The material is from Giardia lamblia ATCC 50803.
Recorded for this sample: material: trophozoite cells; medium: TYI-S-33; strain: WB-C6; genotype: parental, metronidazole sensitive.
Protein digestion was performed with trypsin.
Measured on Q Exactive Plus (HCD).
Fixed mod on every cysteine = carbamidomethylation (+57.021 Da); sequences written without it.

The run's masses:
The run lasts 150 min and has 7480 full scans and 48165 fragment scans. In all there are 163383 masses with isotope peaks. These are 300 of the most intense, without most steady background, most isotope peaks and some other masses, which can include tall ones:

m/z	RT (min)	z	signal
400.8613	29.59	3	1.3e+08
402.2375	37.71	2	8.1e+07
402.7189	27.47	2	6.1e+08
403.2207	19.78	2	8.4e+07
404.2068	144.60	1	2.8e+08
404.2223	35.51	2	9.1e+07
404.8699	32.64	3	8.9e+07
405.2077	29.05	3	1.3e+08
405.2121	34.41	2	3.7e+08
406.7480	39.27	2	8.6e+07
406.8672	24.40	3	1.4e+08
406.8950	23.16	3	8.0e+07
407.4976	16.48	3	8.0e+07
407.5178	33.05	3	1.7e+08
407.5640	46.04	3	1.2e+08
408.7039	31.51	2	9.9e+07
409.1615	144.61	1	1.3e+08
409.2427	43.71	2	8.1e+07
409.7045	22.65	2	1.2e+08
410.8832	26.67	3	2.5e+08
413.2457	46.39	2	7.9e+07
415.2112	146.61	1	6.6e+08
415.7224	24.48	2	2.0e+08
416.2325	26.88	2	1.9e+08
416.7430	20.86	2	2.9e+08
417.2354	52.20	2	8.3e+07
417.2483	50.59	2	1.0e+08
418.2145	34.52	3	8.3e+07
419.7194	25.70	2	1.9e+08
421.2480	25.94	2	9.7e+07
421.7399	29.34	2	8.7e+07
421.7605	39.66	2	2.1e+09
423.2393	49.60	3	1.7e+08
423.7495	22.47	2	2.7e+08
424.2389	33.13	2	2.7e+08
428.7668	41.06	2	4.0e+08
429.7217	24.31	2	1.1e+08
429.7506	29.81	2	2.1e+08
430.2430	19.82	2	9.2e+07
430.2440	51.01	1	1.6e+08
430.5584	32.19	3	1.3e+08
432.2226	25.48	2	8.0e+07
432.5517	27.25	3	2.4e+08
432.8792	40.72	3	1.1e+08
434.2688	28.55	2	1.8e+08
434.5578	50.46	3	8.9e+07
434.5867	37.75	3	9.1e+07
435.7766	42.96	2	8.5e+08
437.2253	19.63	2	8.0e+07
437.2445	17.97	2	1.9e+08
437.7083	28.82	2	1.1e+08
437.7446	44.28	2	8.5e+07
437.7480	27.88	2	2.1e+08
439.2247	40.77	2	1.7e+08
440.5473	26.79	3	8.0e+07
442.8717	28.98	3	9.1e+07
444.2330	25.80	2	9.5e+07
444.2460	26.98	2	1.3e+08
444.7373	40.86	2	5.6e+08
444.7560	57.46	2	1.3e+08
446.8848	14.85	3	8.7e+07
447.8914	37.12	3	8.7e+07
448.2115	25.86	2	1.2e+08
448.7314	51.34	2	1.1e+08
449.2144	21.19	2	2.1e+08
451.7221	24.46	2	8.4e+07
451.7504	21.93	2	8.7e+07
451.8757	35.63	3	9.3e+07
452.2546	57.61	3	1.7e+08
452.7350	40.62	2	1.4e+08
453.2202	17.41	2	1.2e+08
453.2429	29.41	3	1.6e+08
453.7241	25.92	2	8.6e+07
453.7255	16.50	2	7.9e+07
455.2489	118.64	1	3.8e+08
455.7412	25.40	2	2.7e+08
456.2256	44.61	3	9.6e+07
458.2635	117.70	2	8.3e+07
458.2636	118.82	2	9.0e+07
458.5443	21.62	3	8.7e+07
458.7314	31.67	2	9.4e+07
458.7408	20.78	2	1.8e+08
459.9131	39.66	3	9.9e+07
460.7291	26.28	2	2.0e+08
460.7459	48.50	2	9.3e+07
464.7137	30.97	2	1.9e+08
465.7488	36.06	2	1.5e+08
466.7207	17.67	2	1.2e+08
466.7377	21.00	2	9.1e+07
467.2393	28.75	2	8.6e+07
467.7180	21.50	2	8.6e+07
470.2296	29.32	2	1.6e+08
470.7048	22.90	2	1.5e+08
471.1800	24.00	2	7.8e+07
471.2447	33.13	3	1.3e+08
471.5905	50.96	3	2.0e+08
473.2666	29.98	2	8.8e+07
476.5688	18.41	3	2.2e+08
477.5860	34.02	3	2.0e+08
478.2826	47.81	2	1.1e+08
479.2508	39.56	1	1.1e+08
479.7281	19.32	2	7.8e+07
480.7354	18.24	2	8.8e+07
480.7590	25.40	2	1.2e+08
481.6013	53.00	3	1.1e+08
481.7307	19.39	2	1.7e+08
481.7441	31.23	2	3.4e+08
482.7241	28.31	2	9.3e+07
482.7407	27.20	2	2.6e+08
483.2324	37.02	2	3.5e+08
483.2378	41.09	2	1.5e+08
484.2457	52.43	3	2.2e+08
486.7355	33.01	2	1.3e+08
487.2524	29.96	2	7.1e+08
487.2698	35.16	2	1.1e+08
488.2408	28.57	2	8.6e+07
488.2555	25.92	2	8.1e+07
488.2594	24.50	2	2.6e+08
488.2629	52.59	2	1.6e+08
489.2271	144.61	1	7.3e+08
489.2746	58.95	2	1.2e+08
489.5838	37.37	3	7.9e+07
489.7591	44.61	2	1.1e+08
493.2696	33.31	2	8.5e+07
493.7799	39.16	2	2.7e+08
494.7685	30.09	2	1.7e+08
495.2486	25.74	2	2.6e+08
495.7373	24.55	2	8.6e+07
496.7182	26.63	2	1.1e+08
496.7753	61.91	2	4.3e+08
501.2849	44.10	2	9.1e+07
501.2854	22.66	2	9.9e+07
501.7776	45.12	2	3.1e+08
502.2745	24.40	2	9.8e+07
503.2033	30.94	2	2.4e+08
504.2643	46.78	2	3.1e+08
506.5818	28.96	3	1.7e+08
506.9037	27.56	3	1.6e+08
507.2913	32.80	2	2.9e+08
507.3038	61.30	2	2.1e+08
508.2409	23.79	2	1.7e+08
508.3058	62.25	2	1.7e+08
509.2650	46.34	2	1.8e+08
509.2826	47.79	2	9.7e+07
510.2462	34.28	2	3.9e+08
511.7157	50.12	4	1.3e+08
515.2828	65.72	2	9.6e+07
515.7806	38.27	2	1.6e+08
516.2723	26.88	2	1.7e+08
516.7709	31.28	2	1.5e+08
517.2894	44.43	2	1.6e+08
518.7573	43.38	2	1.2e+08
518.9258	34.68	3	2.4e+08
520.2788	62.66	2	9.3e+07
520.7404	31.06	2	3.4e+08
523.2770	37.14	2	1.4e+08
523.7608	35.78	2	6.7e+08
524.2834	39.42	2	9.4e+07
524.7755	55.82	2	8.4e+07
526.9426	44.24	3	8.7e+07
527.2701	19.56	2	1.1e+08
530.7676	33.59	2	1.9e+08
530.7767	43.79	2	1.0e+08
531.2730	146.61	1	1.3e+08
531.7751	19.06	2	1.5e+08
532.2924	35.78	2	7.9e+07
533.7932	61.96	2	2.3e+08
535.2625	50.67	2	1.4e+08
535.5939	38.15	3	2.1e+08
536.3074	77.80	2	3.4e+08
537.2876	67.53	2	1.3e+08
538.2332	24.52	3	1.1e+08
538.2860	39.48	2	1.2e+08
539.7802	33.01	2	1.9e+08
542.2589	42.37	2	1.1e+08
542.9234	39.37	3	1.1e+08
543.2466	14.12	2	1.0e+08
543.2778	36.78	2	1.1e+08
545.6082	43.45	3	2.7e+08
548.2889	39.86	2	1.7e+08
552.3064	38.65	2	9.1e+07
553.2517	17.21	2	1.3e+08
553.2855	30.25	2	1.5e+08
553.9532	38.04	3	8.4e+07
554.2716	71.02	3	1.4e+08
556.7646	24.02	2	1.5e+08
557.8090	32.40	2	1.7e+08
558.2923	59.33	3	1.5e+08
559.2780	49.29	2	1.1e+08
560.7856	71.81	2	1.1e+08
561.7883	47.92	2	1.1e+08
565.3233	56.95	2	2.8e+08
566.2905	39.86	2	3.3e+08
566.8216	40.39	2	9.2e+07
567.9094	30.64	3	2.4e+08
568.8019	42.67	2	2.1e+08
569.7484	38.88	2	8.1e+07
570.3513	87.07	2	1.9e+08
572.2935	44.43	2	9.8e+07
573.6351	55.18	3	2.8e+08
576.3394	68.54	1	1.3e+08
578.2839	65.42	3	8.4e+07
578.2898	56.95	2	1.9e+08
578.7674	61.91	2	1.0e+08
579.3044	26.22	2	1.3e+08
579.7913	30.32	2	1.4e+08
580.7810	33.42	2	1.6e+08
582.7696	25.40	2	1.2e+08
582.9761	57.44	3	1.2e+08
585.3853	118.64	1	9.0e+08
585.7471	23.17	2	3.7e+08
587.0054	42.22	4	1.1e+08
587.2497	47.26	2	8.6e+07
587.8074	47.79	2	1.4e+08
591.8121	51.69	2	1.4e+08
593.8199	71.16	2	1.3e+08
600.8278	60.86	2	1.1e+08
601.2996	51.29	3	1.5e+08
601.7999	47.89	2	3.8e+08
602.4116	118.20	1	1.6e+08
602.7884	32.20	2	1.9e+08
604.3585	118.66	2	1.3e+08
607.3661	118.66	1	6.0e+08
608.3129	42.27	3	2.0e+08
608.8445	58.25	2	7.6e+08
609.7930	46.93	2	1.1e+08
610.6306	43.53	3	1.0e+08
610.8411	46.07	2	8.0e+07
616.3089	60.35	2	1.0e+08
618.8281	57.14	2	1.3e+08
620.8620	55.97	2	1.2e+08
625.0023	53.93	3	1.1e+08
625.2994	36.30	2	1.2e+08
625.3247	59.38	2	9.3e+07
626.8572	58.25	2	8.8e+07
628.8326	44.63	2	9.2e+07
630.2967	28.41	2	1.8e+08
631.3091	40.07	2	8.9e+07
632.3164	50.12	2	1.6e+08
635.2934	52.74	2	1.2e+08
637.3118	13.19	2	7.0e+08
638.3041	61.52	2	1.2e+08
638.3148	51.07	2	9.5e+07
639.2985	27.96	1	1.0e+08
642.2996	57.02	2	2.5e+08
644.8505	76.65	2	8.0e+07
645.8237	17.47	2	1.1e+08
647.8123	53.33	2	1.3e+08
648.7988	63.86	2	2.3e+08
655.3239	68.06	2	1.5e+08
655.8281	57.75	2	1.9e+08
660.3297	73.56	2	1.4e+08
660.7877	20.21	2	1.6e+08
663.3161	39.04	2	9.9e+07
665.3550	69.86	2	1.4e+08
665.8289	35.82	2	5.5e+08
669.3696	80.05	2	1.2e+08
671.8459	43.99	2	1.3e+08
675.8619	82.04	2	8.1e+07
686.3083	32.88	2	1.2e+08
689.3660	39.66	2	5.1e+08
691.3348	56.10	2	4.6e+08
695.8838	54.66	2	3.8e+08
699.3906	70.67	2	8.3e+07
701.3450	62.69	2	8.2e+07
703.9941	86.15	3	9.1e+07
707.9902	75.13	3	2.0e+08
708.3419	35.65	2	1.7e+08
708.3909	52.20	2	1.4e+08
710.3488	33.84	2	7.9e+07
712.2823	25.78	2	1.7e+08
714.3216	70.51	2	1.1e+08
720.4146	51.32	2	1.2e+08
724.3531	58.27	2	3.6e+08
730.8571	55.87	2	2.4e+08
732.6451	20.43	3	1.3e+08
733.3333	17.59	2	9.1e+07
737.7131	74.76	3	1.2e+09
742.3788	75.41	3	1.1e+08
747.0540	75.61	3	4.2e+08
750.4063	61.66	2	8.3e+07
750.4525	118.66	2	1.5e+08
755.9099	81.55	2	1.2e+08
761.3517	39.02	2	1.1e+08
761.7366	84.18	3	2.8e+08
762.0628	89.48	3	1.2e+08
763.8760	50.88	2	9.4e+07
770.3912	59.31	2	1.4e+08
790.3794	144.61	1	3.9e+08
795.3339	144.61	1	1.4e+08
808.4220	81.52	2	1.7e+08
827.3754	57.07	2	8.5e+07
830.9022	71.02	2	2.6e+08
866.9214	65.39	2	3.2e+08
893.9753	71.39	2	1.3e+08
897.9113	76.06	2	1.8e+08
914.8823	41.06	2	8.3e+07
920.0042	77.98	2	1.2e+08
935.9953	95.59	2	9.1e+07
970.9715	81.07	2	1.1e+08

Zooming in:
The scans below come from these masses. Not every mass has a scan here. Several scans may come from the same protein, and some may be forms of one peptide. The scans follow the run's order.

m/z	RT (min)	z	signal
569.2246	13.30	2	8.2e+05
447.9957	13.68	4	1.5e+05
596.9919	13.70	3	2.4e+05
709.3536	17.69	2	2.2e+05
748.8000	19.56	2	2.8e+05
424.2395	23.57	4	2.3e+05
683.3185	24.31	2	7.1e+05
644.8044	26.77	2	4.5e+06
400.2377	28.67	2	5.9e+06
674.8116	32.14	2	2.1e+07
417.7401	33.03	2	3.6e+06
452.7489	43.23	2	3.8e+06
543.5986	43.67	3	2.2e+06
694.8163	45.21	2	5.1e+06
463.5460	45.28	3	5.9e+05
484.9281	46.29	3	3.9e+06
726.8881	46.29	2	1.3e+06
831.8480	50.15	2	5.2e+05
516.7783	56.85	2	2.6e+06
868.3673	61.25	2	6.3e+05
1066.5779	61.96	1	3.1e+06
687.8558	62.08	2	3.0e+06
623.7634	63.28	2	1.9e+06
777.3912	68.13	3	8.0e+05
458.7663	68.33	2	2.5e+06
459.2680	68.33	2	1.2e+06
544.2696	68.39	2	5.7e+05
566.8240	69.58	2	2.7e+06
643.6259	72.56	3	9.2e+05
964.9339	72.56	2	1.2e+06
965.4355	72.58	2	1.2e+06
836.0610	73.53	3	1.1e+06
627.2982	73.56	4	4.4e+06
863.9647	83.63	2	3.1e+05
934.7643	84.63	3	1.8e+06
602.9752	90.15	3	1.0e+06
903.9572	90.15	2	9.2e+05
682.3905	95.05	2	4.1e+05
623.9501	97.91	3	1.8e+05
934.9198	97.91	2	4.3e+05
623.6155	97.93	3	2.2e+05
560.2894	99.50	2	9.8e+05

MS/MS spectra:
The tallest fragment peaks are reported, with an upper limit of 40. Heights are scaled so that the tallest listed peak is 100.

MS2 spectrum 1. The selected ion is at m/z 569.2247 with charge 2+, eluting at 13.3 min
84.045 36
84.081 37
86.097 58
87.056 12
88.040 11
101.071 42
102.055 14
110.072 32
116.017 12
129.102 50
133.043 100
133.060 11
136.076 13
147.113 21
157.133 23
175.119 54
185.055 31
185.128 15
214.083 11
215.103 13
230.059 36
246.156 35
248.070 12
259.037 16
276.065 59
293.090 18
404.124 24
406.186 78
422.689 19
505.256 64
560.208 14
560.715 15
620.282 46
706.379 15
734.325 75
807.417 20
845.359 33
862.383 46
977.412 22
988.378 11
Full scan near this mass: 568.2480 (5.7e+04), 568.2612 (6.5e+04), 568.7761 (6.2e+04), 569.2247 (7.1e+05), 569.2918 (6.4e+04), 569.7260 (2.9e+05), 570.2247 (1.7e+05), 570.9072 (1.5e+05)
Candidate sequences: {"CDQNDVCAR": 0.99}
Assigned peaks:
84.045: immonium Q-NH3
87.056: immonium N
88.040: immonium D
101.071: immonium Q
133.043: a1
175.119: y1
215.103: DV internal
246.156: y2
248.070: a2
276.065: b2
404.124: b3
406.186: y3
422.689: y7-H2O²⁺
505.256: y4
560.715: parent-NH3²⁺
620.282: y5
734.325: y6
845.359: y7-NH3
862.383: y7
977.412: y8

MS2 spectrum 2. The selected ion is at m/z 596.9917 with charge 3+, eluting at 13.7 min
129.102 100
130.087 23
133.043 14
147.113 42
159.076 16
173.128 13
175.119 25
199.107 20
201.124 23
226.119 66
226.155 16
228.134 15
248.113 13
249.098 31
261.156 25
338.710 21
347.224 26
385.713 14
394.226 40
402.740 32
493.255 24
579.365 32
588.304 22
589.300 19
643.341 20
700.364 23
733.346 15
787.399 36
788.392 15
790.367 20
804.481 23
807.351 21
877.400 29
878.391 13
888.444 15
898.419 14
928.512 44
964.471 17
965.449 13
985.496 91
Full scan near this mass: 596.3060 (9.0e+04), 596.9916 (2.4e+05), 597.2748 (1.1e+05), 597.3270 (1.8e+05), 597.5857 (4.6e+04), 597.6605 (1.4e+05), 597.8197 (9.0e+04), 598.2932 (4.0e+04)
Candidate sequences: {"KPKPQPQPTSGPGIDNK": 0.99}
Assigned peaks:
129.102: y1-H2O
130.087: y1-NH3
147.113: y1
199.107: PT internal
226.119: PQ internal
226.155: b2
261.156: y2
338.710: b6²⁺
394.226: b7-NH3²⁺
402.740: b7²⁺
493.255: y10²⁺
579.365: b5
643.341: y6
700.364: y7
787.399: y8
804.481: b7
888.444: y9
985.496: y10

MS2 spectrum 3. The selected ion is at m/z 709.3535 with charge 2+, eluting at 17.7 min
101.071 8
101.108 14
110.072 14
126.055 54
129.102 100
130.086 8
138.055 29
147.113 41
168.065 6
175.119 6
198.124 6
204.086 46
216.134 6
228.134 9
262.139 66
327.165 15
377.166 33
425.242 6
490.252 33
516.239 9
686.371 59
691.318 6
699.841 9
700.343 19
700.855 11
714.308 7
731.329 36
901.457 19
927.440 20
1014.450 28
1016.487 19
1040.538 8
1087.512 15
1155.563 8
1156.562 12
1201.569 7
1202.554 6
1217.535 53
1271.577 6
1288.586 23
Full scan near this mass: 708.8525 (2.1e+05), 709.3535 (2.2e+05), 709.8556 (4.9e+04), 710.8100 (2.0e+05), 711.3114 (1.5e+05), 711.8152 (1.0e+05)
Candidate sequences: {"KSNADSQPVLDDK via the M+1 peak": 0.99}
Assigned peaks:
101.071: immonium Q
101.108: a1
129.102: y1-H2O
130.086: y1-NH3
147.113: y1
198.124: b2-H2O
216.134: b2
262.139: y2
377.166: y3
425.242: PVLD internal
490.252: y4
516.239: b5
686.371: y6
699.841: parent-H2O²⁺
700.343: parent-NH3²⁺
714.308: b7-NH3
731.329: b7
901.457: y8
927.440: b9
1016.487: y9
1040.538: b10
1087.512: y10
1155.563: b11
1156.562: b11 M+1
1201.569: y11
1271.577: y12-NH3
1288.586: y12

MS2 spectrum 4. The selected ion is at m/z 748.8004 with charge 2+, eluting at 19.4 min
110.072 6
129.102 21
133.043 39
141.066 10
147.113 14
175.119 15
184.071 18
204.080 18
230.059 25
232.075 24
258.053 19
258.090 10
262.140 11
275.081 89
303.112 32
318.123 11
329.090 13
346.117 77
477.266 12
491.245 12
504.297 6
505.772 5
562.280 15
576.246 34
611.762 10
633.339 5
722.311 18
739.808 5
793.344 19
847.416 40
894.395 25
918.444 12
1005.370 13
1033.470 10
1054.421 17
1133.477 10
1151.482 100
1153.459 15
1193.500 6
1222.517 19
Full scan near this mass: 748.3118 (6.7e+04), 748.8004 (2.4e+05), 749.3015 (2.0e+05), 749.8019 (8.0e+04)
Candidate sequences: {"CNAPCTACAGTADK": 0.99}
Assigned peaks:
129.102: y1-H2O
133.043: a1
147.113: y1
204.080: AC-CO internal
232.075: AC internal
258.053: b2-NH3
258.090: PC internal
262.140: y2
275.081: b2
303.112: ACA internal
318.123: a3
329.090: b3-NH3
346.117: b3
491.245: y5
562.280: y6
576.246: y11²⁺
611.762: y12²⁺
722.311: y7
793.344: y8
894.395: y9
1054.421: y10
1133.477: y11-H2O
1151.482: y11
1222.517: y12

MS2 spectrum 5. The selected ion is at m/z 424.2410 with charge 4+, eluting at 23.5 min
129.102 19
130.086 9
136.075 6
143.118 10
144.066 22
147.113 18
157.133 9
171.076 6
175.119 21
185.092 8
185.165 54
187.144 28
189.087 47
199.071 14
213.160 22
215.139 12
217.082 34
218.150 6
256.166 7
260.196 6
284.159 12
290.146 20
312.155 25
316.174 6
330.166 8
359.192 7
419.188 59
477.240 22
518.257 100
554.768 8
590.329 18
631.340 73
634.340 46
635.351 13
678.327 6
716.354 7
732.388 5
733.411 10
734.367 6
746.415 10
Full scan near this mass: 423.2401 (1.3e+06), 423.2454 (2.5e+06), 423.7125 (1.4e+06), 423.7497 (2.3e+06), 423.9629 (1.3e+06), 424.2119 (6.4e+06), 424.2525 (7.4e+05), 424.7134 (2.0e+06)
Candidate sequences: unknown

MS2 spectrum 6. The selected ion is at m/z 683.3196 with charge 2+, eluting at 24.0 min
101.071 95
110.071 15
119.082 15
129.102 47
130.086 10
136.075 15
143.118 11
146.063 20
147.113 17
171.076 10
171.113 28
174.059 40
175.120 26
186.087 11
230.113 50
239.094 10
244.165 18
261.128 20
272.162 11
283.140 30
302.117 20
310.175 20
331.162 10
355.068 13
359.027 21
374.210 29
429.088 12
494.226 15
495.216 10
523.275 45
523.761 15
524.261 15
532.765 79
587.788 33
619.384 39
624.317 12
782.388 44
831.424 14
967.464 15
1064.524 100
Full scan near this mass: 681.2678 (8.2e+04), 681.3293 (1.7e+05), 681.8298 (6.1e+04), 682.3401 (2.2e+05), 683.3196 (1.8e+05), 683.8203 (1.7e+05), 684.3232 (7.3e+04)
Candidate sequences: {"(+42.01)-MQPGQGTTPHNR": 0.99}
Assigned peaks:
101.071: immonium Q
110.071: immonium H
146.063: a1
174.059: b1
175.120: y1
186.087: GQ internal
283.140: QPG internal
302.117: b2
523.275: y4
523.761: y10-H2O²⁺
524.261: y10-H2O²⁺ M+1
532.765: y10²⁺
587.788: y11-H2O²⁺
624.317: y5
782.388: y7
967.464: y9
1064.524: y10

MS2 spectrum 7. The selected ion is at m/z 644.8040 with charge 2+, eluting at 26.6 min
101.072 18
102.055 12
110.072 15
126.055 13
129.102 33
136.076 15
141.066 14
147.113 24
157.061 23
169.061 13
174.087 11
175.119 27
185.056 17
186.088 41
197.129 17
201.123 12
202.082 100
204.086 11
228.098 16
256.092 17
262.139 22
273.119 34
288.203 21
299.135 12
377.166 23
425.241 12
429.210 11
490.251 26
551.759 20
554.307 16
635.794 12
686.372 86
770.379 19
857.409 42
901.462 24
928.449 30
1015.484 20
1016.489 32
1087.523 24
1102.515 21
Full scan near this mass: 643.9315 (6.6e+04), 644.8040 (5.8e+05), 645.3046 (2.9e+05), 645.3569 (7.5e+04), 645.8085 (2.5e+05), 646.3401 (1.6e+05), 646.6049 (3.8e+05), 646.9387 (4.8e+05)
Candidate sequences: {"SNADSQPVLDDK": 0.99}
Assigned peaks:
101.072: immonium Q
129.102: y1-H2O
147.113: y1
174.087: a2
185.056: b2-NH3
186.088: NA internal
197.129: PV internal
202.082: b2
256.092: b3-NH3
262.139: y2
273.119: b3
377.166: y3
425.241: PVLD internal
490.251: y4
635.794: parent-H2O²⁺
686.372: y6
901.462: y8
1016.489: y9
1087.523: y10

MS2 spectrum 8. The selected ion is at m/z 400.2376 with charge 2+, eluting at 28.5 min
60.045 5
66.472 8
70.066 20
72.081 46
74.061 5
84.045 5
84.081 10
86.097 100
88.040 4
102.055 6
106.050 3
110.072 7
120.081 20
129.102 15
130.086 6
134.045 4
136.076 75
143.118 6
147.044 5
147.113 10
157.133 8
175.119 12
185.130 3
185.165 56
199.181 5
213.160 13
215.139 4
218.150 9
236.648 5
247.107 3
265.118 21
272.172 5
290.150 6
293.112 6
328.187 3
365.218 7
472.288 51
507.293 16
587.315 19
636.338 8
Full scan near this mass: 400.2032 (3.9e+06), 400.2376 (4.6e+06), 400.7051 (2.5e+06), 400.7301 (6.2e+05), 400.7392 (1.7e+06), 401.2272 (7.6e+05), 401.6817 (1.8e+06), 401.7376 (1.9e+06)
Candidate sequences: {"LVDPTVR": 0.85}
Assigned peaks:
70.066: immonium P
72.081: immonium V
74.061: immonium T
86.097: immonium L/I
88.040: immonium D
175.119: y1
185.165: a2
213.160: b2
236.648: y4²⁺
328.187: b3
472.288: y4
587.315: y5

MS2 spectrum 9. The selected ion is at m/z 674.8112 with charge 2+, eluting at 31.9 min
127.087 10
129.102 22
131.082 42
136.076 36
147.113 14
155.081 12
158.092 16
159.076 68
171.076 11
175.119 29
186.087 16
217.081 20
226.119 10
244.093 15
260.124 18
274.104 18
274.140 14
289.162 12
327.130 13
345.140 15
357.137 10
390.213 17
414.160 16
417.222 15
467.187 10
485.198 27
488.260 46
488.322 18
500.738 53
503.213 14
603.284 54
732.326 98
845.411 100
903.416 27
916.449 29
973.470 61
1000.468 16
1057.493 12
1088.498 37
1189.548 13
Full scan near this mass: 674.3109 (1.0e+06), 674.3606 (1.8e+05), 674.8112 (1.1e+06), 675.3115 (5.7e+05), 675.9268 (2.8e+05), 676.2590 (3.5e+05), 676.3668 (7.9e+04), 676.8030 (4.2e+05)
Candidate sequences: {"AGYGPPDAQSETR": 0.90}
Assigned peaks:
136.076: immonium Y
158.092: y1-NH3
175.119: y1
327.130: QSE-H2O internal
345.140: QSE internal
500.738: y9²⁺
903.416: y8
1000.468: y9
1057.493: y10
Further peaks fit a co-eluting peptide: SATDGALEDAQNR (2+, m/z 674.31): b2 159.076, b3 260.124, y2 289.162, y3 417.222, y4 488.260, b6 503.213, y5 603.284, y6 732.326, y7 845.411, y8 916.449, y9 973.470, y10 1088.498, y11 1189.548

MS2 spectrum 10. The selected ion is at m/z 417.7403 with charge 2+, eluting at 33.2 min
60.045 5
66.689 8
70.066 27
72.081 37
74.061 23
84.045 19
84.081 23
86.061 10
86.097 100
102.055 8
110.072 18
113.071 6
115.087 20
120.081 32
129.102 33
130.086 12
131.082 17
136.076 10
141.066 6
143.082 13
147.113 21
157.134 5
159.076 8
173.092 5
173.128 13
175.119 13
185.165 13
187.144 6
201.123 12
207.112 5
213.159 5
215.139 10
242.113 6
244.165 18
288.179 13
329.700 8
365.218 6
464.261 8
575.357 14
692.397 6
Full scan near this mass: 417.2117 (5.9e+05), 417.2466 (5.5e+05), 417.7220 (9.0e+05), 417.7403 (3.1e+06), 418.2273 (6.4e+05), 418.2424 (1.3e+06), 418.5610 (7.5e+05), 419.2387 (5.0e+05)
Candidate sequences: {"GTTPIFAK": 0.65}
Assigned peaks:
70.066: immonium P
74.061: immonium T
84.081: immonium K-NH3
86.097: immonium L/I
120.081: immonium F
129.102: y1-H2O
130.086: y1-NH3
131.082: a2
141.066: b2-H2O
147.113: y1
159.076: b2
201.123: y2-NH3
242.113: b3-H2O
288.179: y5²⁺
329.700: y6-H2O²⁺
365.218: y3
575.357: y5

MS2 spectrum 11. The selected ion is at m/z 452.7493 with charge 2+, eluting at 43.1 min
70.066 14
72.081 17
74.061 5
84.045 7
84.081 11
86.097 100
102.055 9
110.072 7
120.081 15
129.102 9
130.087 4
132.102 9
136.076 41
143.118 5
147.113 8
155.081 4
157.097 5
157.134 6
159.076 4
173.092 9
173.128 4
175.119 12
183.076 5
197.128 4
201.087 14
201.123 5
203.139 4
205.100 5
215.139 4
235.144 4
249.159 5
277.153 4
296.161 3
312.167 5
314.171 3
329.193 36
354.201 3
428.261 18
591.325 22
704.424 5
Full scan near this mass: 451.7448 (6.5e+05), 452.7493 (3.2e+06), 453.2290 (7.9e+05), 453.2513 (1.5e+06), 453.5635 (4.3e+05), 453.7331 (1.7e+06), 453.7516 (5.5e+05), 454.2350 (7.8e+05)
Candidate sequences: {"EALYVPGR": 0.80}
Assigned peaks:
70.066: immonium P
72.081: immonium V
84.045: immonium E-H2O
86.097: immonium L/I
102.055: a1
136.076: immonium Y
155.081: PG internal
173.092: a2
175.119: y1
183.076: b2-H2O
197.128: VP internal
201.087: b2
249.159: LY-CO internal
277.153: LY internal
312.167: y3-NH3
314.171: b3
329.193: y3
428.261: y4
591.325: y5

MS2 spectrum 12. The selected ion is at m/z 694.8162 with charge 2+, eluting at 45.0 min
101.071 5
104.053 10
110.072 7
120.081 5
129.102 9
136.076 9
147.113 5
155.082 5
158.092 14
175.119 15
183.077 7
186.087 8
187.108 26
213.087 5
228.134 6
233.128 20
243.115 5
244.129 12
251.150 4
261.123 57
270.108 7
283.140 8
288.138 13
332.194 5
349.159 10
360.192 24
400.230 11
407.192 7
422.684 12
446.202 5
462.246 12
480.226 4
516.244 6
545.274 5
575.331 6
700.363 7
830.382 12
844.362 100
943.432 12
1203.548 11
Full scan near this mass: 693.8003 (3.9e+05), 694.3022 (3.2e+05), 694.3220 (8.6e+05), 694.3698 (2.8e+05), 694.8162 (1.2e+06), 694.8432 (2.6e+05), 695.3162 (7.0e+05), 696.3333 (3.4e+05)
Candidate sequences: {"NAPYVPCAPEDR": 0.99}
Assigned peaks:
136.076: immonium Y
158.092: a2
175.119: y1
186.087: b2
233.128: PY-CO internal
261.123: PY internal
283.140: b3
360.192: PYV internal
422.684: y7²⁺
446.202: b4
516.244: y4
545.274: b5
844.362: y7
943.432: y8
1203.548: y10

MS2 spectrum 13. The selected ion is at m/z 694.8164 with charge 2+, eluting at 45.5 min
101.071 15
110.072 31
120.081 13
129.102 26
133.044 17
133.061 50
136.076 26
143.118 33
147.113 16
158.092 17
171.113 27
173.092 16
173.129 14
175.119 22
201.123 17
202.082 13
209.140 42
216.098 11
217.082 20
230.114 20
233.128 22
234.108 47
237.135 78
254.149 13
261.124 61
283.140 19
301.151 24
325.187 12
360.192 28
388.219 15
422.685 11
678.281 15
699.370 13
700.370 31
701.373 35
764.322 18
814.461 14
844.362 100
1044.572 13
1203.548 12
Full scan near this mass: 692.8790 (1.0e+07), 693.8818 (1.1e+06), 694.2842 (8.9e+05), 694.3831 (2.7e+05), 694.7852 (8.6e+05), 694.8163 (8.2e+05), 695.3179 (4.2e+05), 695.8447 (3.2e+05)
The same precursor as scan 12. Shared peaks include that scan's b3, y1, y7, y7²⁺ and y10.
Candidate sequences: {"NAPYVPCAPEDR": 0.90}
Assigned peaks:
133.044: immonium C(cam)
136.076: immonium Y
158.092: a2
175.119: y1
283.140: b3
360.192: PYV internal
422.685: y7²⁺
844.362: y7
1203.548: y10

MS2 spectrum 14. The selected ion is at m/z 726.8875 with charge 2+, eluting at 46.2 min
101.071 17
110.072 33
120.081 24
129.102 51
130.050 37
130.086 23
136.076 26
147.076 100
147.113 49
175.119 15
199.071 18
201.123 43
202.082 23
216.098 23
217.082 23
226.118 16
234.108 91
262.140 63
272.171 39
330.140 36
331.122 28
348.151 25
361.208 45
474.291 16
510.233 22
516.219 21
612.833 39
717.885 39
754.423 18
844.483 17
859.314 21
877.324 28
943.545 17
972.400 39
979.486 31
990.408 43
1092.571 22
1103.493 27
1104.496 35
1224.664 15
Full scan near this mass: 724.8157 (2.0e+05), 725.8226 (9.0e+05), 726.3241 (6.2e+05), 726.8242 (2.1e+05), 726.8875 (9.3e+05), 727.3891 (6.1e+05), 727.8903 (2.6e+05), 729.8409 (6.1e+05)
Candidate sequences: {"EVSGHVQELIVDK": 0.99}
Assigned peaks:
101.071: immonium Q
110.072: immonium H
129.102: y1-H2O
130.086: y1-NH3
147.113: y1
201.123: a2
262.140: y2
361.208: y3
474.291: y4
510.233: b5
612.833: y11²⁺
717.885: parent-H2O²⁺
844.483: y7
943.545: y8
979.486: b9
1092.571: b10
1224.664: y11

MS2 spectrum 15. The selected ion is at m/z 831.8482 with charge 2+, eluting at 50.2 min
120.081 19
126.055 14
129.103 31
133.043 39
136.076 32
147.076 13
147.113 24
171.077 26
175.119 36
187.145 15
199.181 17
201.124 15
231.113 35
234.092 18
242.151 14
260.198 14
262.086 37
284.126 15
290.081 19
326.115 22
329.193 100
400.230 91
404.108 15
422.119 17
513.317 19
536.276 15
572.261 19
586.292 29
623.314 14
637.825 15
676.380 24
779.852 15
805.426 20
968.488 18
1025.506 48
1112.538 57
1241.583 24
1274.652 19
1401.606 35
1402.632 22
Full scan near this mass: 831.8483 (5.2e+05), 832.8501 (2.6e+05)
Candidate sequences: {"CTCESGYEYIAPGR": 0.99}
Assigned peaks:
133.043: a1
136.076: immonium Y
175.119: y1
234.092: a2
262.086: b2
290.081: CE internal
329.193: y3
400.230: y4
404.108: b3-H2O
422.119: b3
513.317: y5
676.380: y6
805.426: y7
968.488: y8
1025.506: y9
1112.538: y10
1241.583: y11
1401.606: y12

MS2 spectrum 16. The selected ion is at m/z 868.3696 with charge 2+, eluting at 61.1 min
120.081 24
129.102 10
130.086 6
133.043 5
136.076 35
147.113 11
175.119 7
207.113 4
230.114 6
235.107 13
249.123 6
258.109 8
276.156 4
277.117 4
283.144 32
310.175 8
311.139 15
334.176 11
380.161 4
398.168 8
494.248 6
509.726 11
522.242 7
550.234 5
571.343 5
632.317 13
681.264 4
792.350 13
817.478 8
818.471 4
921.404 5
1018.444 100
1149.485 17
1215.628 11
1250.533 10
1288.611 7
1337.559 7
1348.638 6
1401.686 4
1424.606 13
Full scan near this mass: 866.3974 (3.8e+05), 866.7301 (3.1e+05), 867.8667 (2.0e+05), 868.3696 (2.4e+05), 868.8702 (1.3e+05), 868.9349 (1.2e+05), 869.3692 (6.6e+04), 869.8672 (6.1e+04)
Candidate sequences: {"FYSSTMPECPSCLR via the M+1 peak": 0.99}
Assigned peaks:
120.081: immonium F
133.043: immonium C(cam)
136.076: immonium Y
175.119: y1
283.144: a2
311.139: b2
380.161: b3-H2O
398.168: b3
509.726: y8²⁺
632.317: y5
792.350: y6
1018.444: y8
1149.485: y9
1250.533: y10
1337.559: y11
1424.606: y12

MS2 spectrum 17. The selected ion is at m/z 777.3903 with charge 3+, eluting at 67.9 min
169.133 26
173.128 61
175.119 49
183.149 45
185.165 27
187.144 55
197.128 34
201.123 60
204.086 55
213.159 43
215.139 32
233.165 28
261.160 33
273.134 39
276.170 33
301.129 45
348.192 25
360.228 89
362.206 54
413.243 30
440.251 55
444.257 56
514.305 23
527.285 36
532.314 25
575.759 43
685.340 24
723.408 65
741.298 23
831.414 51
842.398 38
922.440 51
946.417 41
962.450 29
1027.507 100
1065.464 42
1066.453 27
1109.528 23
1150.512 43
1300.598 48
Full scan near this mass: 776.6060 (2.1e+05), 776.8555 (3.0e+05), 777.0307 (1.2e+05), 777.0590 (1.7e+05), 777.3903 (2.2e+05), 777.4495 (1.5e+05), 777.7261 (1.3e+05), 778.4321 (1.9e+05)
Candidate sequences: {"KFPITALNEHINECTESLGR via the M+1 peak": 0.50}
Assigned peaks:
175.119: y1
276.170: b2
685.340: y18³⁺
922.440: y16²⁺
1027.507: y18²⁺
1065.464: y9

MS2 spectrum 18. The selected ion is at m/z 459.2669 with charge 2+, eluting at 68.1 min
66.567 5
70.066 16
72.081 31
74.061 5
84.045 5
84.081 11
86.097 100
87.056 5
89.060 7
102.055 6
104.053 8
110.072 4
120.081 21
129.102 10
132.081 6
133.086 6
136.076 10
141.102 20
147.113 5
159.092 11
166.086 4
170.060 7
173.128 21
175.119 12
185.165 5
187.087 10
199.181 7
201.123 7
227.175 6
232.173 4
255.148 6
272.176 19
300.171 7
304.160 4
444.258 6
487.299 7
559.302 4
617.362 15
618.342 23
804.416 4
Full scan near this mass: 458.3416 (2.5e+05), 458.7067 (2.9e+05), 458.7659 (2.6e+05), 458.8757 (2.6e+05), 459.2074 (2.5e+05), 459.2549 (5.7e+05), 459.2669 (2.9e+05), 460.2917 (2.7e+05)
Candidate sequences: no reliable match

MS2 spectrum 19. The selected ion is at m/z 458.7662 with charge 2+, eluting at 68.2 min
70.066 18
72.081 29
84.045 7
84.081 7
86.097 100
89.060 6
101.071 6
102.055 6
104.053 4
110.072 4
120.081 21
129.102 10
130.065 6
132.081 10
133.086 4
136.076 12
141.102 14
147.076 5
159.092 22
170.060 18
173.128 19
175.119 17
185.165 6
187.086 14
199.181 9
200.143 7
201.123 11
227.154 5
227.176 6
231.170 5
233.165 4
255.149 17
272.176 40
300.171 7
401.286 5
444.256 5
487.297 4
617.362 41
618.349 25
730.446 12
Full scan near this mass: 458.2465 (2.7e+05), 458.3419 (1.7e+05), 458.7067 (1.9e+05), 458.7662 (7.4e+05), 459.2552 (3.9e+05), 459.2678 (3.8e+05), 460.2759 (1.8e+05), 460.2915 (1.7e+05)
Candidate sequences: {"WISEILR": 0.98}
Assigned peaks:
84.045: immonium E-H2O
86.097: immonium L/I
102.055: immonium E
159.092: immonium W
173.128: IS-CO internal
175.119: y1
199.181: IL-CO internal
201.123: IS internal
227.176: IL internal
272.176: a2
300.171: b2
401.286: y3
617.362: y5
730.446: y6

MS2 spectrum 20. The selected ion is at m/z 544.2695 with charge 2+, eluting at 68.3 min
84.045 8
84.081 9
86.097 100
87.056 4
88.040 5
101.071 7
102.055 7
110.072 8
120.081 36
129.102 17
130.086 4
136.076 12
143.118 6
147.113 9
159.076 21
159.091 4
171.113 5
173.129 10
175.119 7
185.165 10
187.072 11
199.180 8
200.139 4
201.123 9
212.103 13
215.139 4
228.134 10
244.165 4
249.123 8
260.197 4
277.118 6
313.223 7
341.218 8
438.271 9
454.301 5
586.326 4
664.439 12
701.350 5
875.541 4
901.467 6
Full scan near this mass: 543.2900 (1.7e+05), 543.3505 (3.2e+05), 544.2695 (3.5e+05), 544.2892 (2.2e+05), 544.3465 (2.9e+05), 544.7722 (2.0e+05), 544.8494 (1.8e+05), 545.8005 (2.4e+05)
Candidate sequences: {"DASLDYYLK": 0.99}
Assigned peaks:
84.081: immonium K-NH3
86.097: immonium L/I
88.040: a1
129.102: y1-H2O
130.086: y1-NH3
136.076: immonium Y
147.113: y1
159.076: a2
173.129: SL-CO internal
187.072: b2
201.123: SL internal
260.197: y2
586.326: y4
701.350: y5
901.467: y7

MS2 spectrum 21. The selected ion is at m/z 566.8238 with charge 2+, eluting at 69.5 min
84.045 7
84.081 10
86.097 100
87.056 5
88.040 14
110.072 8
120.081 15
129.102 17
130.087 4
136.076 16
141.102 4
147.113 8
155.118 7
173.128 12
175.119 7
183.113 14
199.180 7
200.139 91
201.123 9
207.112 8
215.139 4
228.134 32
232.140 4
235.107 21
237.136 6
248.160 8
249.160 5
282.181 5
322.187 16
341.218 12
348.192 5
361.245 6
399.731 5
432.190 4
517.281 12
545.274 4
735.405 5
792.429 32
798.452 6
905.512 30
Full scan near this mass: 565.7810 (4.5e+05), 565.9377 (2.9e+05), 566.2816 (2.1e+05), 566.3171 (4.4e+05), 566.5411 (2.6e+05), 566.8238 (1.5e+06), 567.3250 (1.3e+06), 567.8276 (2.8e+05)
Candidate sequences: {"NLLGCTLLTK": 0.80, "NLIGCTLLTK": 0.20}
Assigned peaks (first sequence):
84.081: immonium K-NH3
86.097: immonium L/I
87.056: a1
129.102: y1-H2O
130.087: y1-NH3
147.113: y1
200.139: a2
215.139: TL internal
228.134: b2
248.160: y2
341.218: b3
361.245: y3
432.190: LGCT internal
735.405: y6
792.429: y7
905.512: y8

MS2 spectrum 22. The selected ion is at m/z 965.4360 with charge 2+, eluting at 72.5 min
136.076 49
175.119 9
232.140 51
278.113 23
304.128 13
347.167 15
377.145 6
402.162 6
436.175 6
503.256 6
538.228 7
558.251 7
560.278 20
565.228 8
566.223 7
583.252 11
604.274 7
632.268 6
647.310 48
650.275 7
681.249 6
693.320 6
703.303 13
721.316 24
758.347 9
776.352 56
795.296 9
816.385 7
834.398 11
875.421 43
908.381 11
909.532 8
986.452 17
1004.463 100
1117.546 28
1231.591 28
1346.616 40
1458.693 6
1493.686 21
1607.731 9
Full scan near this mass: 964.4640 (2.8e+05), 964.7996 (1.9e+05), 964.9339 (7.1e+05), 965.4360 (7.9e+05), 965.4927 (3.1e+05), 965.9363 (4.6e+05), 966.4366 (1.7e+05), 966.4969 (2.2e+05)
Candidate sequences: {"GTYNFDNIEVESGGVDGR via the M+1 peak": 0.99}
Assigned peaks:
136.076: immonium Y
175.119: y1
232.140: y2
278.113: YN internal
304.128: b3-H2O
347.167: y3
377.145: NFD internal
503.256: y5
560.278: y6
566.223: b5-NH3
583.252: b5
647.310: y7
681.249: b6-NH3
758.347: y8-H2O
776.352: y8
795.296: b7-NH3
875.421: y9
908.381: b8-NH3
986.452: y10-H2O
1004.463: y10
1117.546: y11
1231.591: y12
1346.616: y13
1493.686: y14
1607.731: y15

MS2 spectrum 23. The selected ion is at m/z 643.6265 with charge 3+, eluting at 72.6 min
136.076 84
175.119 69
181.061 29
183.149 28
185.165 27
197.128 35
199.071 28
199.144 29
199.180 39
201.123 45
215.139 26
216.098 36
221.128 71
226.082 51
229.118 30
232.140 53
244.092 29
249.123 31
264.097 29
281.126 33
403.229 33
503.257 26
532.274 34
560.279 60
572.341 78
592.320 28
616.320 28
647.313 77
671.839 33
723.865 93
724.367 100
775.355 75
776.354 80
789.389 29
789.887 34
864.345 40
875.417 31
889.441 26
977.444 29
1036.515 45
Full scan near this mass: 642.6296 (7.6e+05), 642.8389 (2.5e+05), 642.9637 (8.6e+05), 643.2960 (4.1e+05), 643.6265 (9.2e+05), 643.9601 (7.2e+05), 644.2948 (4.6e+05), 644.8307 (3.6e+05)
Candidate sequences: {"GTYNFDNIEVESGGVDGR": 0.90}
Assigned peaks:
136.076: immonium Y
175.119: y1
232.140: y2
503.257: y5
560.279: y6
647.313: y7
776.354: y8
875.417: y9

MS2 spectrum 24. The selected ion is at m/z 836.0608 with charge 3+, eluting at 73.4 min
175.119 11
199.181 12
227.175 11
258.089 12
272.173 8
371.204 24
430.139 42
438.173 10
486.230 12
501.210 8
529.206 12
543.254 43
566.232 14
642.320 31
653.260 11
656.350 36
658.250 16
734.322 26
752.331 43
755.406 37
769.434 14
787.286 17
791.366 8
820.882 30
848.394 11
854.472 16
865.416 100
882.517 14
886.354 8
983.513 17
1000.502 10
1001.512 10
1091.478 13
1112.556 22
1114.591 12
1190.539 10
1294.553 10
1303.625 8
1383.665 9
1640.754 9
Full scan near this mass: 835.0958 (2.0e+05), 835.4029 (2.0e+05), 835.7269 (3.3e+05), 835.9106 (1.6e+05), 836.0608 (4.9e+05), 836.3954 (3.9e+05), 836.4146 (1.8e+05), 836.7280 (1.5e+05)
Candidate sequences: {"DNAHQSVIPCGDVEEITVGNSHK": 0.90}
Assigned peaks:
371.204: y3
430.139: PCGD internal
438.173: b4
529.206: PCGDV internal
566.232: b5
653.260: b6
658.250: PCGDVE internal
734.322: b7-H2O
752.331: b7
848.394: b8-NH3
865.416: b8
1294.553: b12

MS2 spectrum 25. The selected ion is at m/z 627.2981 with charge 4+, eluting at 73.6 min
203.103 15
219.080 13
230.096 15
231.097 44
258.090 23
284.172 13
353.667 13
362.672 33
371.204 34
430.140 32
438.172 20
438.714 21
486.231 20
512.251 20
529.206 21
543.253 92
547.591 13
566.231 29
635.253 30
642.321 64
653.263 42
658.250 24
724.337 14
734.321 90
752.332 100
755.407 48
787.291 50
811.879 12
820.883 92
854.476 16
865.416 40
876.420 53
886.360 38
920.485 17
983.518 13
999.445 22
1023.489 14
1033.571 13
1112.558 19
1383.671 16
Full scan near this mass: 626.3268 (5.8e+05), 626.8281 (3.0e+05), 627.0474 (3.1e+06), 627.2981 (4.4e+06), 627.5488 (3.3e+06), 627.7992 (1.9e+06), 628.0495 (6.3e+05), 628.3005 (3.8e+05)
The same neutral mass as scan 24, in a different charge state and at about the same time. The peaks in common include scan 24's b4, b5, b6, b7, b8 and y3.
Candidate sequences: {"DNAHQSVIPCGDVEEITVGNSHK": 0.90}
Assigned peaks:
284.172: y2
371.204: y3
430.140: PCGD internal
438.172: b4
529.206: PCGDV internal
566.231: b5
635.253: b6-H2O
653.263: b6
658.250: PCGDVE internal
724.337: a7
734.321: b7-H2O
752.332: b7
865.416: b8

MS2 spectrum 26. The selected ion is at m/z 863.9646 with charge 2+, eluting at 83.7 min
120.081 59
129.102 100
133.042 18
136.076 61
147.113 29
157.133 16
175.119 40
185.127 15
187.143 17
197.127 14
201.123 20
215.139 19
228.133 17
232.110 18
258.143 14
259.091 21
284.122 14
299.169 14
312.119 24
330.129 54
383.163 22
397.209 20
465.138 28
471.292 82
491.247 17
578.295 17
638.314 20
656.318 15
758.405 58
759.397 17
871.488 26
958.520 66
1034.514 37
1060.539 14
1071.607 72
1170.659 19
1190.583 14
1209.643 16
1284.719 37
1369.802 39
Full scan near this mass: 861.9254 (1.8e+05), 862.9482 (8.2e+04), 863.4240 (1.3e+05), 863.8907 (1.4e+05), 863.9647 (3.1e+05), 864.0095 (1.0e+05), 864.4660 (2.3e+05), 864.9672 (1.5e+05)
Candidate sequences: {"EEAINVLSLGTEPNLK": 0.99}
Assigned peaks:
129.102: y1-H2O
147.113: y1
157.133: AI-CO internal
185.127: AI internal
201.123: LS internal
228.133: IN internal
258.143: SLG internal
259.091: b2
299.169: AIN internal
312.119: b3-H2O
330.129: b3
471.292: y4
638.314: b6-H2O
656.318: b6
758.405: y7
871.488: y8
958.520: y9
1071.607: y10
1170.659: y11
1284.719: y12

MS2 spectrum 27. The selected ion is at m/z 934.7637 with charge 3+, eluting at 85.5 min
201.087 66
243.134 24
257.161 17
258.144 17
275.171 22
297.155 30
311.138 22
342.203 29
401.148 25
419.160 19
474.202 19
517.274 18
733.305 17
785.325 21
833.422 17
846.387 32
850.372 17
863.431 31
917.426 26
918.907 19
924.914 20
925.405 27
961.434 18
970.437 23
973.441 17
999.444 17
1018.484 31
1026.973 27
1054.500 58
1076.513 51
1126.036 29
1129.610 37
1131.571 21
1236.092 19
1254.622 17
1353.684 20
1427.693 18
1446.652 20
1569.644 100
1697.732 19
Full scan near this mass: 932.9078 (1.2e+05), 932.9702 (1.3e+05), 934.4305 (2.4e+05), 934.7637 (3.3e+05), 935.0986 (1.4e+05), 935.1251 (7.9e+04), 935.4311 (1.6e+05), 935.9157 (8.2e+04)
Candidate sequences: no confident match

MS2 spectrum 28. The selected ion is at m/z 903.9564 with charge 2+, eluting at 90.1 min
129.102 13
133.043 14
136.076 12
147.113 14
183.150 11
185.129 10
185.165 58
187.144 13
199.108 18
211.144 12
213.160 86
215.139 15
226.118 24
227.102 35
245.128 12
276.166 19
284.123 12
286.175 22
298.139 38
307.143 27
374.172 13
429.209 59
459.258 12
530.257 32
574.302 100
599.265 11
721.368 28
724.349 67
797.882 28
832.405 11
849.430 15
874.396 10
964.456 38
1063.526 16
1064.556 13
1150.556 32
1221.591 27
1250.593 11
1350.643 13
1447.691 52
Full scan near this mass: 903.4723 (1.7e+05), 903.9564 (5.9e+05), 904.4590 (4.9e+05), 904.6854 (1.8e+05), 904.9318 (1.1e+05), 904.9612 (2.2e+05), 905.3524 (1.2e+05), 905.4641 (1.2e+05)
Candidate sequences: {"VIFPEASVDQFPGLCK": 0.99}
Assigned peaks:
129.102: y1-H2O
133.043: immonium C(cam)
147.113: y1
185.165: a2
199.108: PE-CO internal
213.160: b2
227.102: PE internal
245.128: FP internal
298.139: PEA internal
307.143: y2
374.172: FPE internal
574.302: y5
599.265: PEASVD internal
721.368: y6
724.349: y13²⁺
797.882: y14²⁺
832.405: y7-NH3
849.430: y7
964.456: y8
1063.526: y9
1150.556: y10
1221.591: y11
1350.643: y12
1447.691: y13

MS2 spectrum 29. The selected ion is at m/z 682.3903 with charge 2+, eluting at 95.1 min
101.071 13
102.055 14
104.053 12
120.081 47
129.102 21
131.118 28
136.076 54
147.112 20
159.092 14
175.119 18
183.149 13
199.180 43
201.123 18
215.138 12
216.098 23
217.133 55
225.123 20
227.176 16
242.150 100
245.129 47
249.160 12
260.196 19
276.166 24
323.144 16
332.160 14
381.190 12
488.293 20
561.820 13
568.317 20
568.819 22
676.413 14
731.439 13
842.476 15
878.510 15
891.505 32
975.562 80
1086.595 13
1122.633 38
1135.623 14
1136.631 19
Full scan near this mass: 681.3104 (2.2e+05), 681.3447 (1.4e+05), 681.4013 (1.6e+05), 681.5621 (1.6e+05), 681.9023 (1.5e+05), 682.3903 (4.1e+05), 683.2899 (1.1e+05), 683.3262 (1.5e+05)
Candidate sequences: {"LQFPFATTGLIR": 0.90}
Assigned peaks:
101.071: immonium Q
120.081: immonium F
175.119: y1
225.123: b2-NH3
242.150: b2
561.820: y10²⁺
731.439: y7
878.510: y8
975.562: y9
1122.633: y10

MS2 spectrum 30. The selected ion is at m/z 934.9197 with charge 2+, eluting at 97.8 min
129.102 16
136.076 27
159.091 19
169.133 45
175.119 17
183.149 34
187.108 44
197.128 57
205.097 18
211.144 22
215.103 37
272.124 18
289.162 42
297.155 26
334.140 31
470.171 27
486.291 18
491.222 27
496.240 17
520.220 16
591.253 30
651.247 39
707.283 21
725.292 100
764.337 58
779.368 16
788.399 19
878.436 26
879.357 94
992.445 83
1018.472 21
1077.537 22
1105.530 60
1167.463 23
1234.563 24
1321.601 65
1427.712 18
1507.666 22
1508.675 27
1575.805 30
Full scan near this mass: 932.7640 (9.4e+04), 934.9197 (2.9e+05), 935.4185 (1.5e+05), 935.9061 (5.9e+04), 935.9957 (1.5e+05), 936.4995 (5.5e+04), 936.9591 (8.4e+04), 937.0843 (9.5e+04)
Candidate sequences: {"DVFGESELLDLCSDNR": 0.99}
Assigned peaks:
175.119: y1
187.108: a2
205.097: FG internal
215.103: b2
289.162: y2
334.140: FGE internal
491.222: y4
651.247: y5
764.337: y6
879.357: y7
992.445: y8
1105.530: y9
1234.563: y10
1321.601: y11
1507.666: y13
1508.675: y13 M+1

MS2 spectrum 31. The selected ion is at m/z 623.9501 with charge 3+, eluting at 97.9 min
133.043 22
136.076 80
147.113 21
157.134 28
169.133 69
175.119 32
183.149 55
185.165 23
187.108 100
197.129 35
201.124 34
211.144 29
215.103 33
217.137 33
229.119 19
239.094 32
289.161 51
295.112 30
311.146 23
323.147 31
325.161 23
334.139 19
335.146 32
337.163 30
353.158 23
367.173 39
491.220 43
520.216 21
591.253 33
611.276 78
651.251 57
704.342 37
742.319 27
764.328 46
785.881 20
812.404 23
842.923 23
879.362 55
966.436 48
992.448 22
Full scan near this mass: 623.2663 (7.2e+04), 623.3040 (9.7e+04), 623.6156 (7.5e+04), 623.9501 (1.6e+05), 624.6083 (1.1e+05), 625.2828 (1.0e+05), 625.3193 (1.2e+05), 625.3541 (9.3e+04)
Candidate sequences: {"DVFGESELLDLCSDNR via the M+1 peak": 0.99}
Assigned peaks:
133.043: immonium C(cam)
175.119: y1
187.108: a2
215.103: b2
289.161: y2
334.139: FGE internal
491.220: y4
651.251: y5
764.328: y6
879.362: y7
992.448: y8

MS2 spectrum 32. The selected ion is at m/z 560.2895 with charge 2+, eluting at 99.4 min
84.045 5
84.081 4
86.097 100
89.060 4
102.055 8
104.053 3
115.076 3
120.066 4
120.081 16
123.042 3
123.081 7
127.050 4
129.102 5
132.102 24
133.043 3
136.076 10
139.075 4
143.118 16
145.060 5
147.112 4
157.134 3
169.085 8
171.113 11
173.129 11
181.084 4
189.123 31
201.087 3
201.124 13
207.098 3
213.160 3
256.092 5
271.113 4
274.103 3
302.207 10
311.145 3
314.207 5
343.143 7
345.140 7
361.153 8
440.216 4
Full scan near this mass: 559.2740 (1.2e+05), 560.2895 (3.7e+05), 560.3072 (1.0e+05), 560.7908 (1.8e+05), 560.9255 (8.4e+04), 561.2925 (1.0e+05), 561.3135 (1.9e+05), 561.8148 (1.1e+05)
Candidate sequences: {"GSEALCTVLGL": 0.99}
Assigned peaks:
84.045: immonium E-H2O
86.097: immonium L/I
102.055: immonium E
127.050: b2-H2O
132.102: y1
133.043: immonium C(cam)
145.060: b2
171.113: y2-H2O
173.129: TV-CO internal
189.123: y2
201.087: EA internal
201.124: TV internal
213.160: VL internal
256.092: b3-H2O
274.103: b3
302.207: y3
314.207: TVL internal
343.143: CTV-H2O internal
345.140: b4
361.153: CTV internal
440.216: b5-H2O

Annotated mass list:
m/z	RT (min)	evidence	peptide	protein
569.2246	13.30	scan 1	CDQNDVCAR	Surface antigen CRP170 (P15799)
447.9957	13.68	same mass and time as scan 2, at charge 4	KPKPQPQPTSGPGIDNK	Zinc-finger of a C2HC-type domain-containing protein (A8BS93)
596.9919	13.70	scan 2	KPKPQPQPTSGPGIDNK	Zinc-finger of a C2HC-type domain-containing protein (A8BS93)
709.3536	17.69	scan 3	KSNADSQPVLDDK via the M+1 peak	Uncharacterized protein (A8B942)
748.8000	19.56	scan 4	CNAPCTACAGTADK	Surface antigen CRP170 (P15799)
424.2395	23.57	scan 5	unlabelled	-
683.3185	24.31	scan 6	(+42.01)-MQPGQGTTPHNR	Uncharacterized protein (A8B942)
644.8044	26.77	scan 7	SNADSQPVLDDK	Uncharacterized protein (A8B942)
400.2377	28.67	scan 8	LVDPTVR	Uncharacterized protein (A8B942)
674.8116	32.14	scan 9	AGYGPPDAQSETR	Transducin (A8BMY9)
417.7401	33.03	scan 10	GTTPIFAK (uncertain)	Uncharacterized protein (A8B942), if the peptide is right
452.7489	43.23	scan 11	EALYVPGR (uncertain)	Uncharacterized protein (A8B942), if the peptide is right
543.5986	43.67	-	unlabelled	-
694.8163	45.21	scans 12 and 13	NAPYVPCAPEDR	Uncharacterized protein (A8B942)
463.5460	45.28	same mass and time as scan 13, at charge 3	NAPYVPCAPEDR	Uncharacterized protein (A8B942)
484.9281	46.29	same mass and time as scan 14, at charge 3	EVSGHVQELIVDK	Uncharacterized protein (A8B942)
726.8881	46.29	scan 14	EVSGHVQELIVDK	Uncharacterized protein (A8B942)
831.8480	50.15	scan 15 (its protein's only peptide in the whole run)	CTCESGYEYIAPGR	High cysteine membrane protein EGF-like (A8B2J5) (rests on one peptide)
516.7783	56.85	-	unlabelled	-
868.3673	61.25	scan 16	FYSSTMPECPSCLR via the M+1 peak	Zinc-finger of a C2HC-type domain-containing protein (A8BS93)
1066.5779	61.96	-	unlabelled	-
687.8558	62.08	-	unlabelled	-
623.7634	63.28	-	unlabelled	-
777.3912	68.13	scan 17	KFPITALNEHINECTESLGR via the M+1 peak (uncertain)	Zinc-finger of a C2HC-type domain-containing protein (A8BS93), if the peptide is right
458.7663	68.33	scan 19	WISEILR	Uncharacterized protein (A8B942)
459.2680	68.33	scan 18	unlabelled	-
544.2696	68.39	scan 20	DASLDYYLK	Transducin (A8BMY9)
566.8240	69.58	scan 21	NLLGCTLLTK (I or L uncertain)	Uncharacterized protein (A8B942)
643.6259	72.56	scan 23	GTYNFDNIEVESGGVDGR	Zinc-finger of a C2HC-type domain-containing protein (A8BS93)
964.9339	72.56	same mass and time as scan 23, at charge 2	GTYNFDNIEVESGGVDGR	Zinc-finger of a C2HC-type domain-containing protein (A8BS93)
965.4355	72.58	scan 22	GTYNFDNIEVESGGVDGR via the M+1 peak	Zinc-finger of a C2HC-type domain-containing protein (A8BS93)
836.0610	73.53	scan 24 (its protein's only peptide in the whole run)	DNAHQSVIPCGDVEEITVGNSHK	Variant-specific surface protein (V6U416) (rests on one peptide)
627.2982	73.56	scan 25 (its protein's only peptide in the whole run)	DNAHQSVIPCGDVEEITVGNSHK	Variant-specific surface protein (V6U416) (rests on one peptide)
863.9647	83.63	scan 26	EEAINVLSLGTEPNLK	Transducin (A8BMY9)
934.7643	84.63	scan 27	unlabelled	-
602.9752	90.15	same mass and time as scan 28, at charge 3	VIFPEASVDQFPGLCK	Uncharacterized protein (A8B942)
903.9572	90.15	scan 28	VIFPEASVDQFPGLCK	Uncharacterized protein (A8B942)
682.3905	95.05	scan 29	LQFPFATTGLIR	Transducin (A8BMY9)
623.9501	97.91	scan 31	DVFGESELLDLCSDNR via the M+1 peak	Transducin (A8BMY9)
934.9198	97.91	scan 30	DVFGESELLDLCSDNR	Transducin (A8BMY9)
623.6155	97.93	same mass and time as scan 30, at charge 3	DVFGESELLDLCSDNR	Transducin (A8BMY9)
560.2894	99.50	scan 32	GSEALCTVLGL	Uncharacterized protein (A8B942)

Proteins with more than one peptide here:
- Scans 1 and 4: 2 peptides of Surface antigen CRP170 (P15799). These scans cover residues 37-50 and 191-199 of its 328 residues.
- Scans 2, 16, 22 and 23: 3 peptides of Zinc-finger of a C2HC-type domain-containing protein (GL50803_008405, A8BS93). These scans cover residues 77-90, 148-164 and 194-211 of its 445 residues. Scan 17 may belong here too.
- Scans 3, 6, 7, 8, 12, 13, 14, 19, 21, 28 and 32: 10 peptides of Uncharacterized protein (GL50803_0016602, A8B942). These scans cover residues 1-12, 142-154, 265-274, 460-466, 472-487, 557-569, 584-590, 677-688 and 772-782 of its 782 residues. Scans 10 and 11 may belong here too.
- Scans 9, 20, 26, 29, 30 and 31: 5 peptides of Transducin (GL50803_0014641, A8BMY9). These scans cover residues 15-30, 108-123, 243-251, 307-319 and 341-352 of its 545 residues.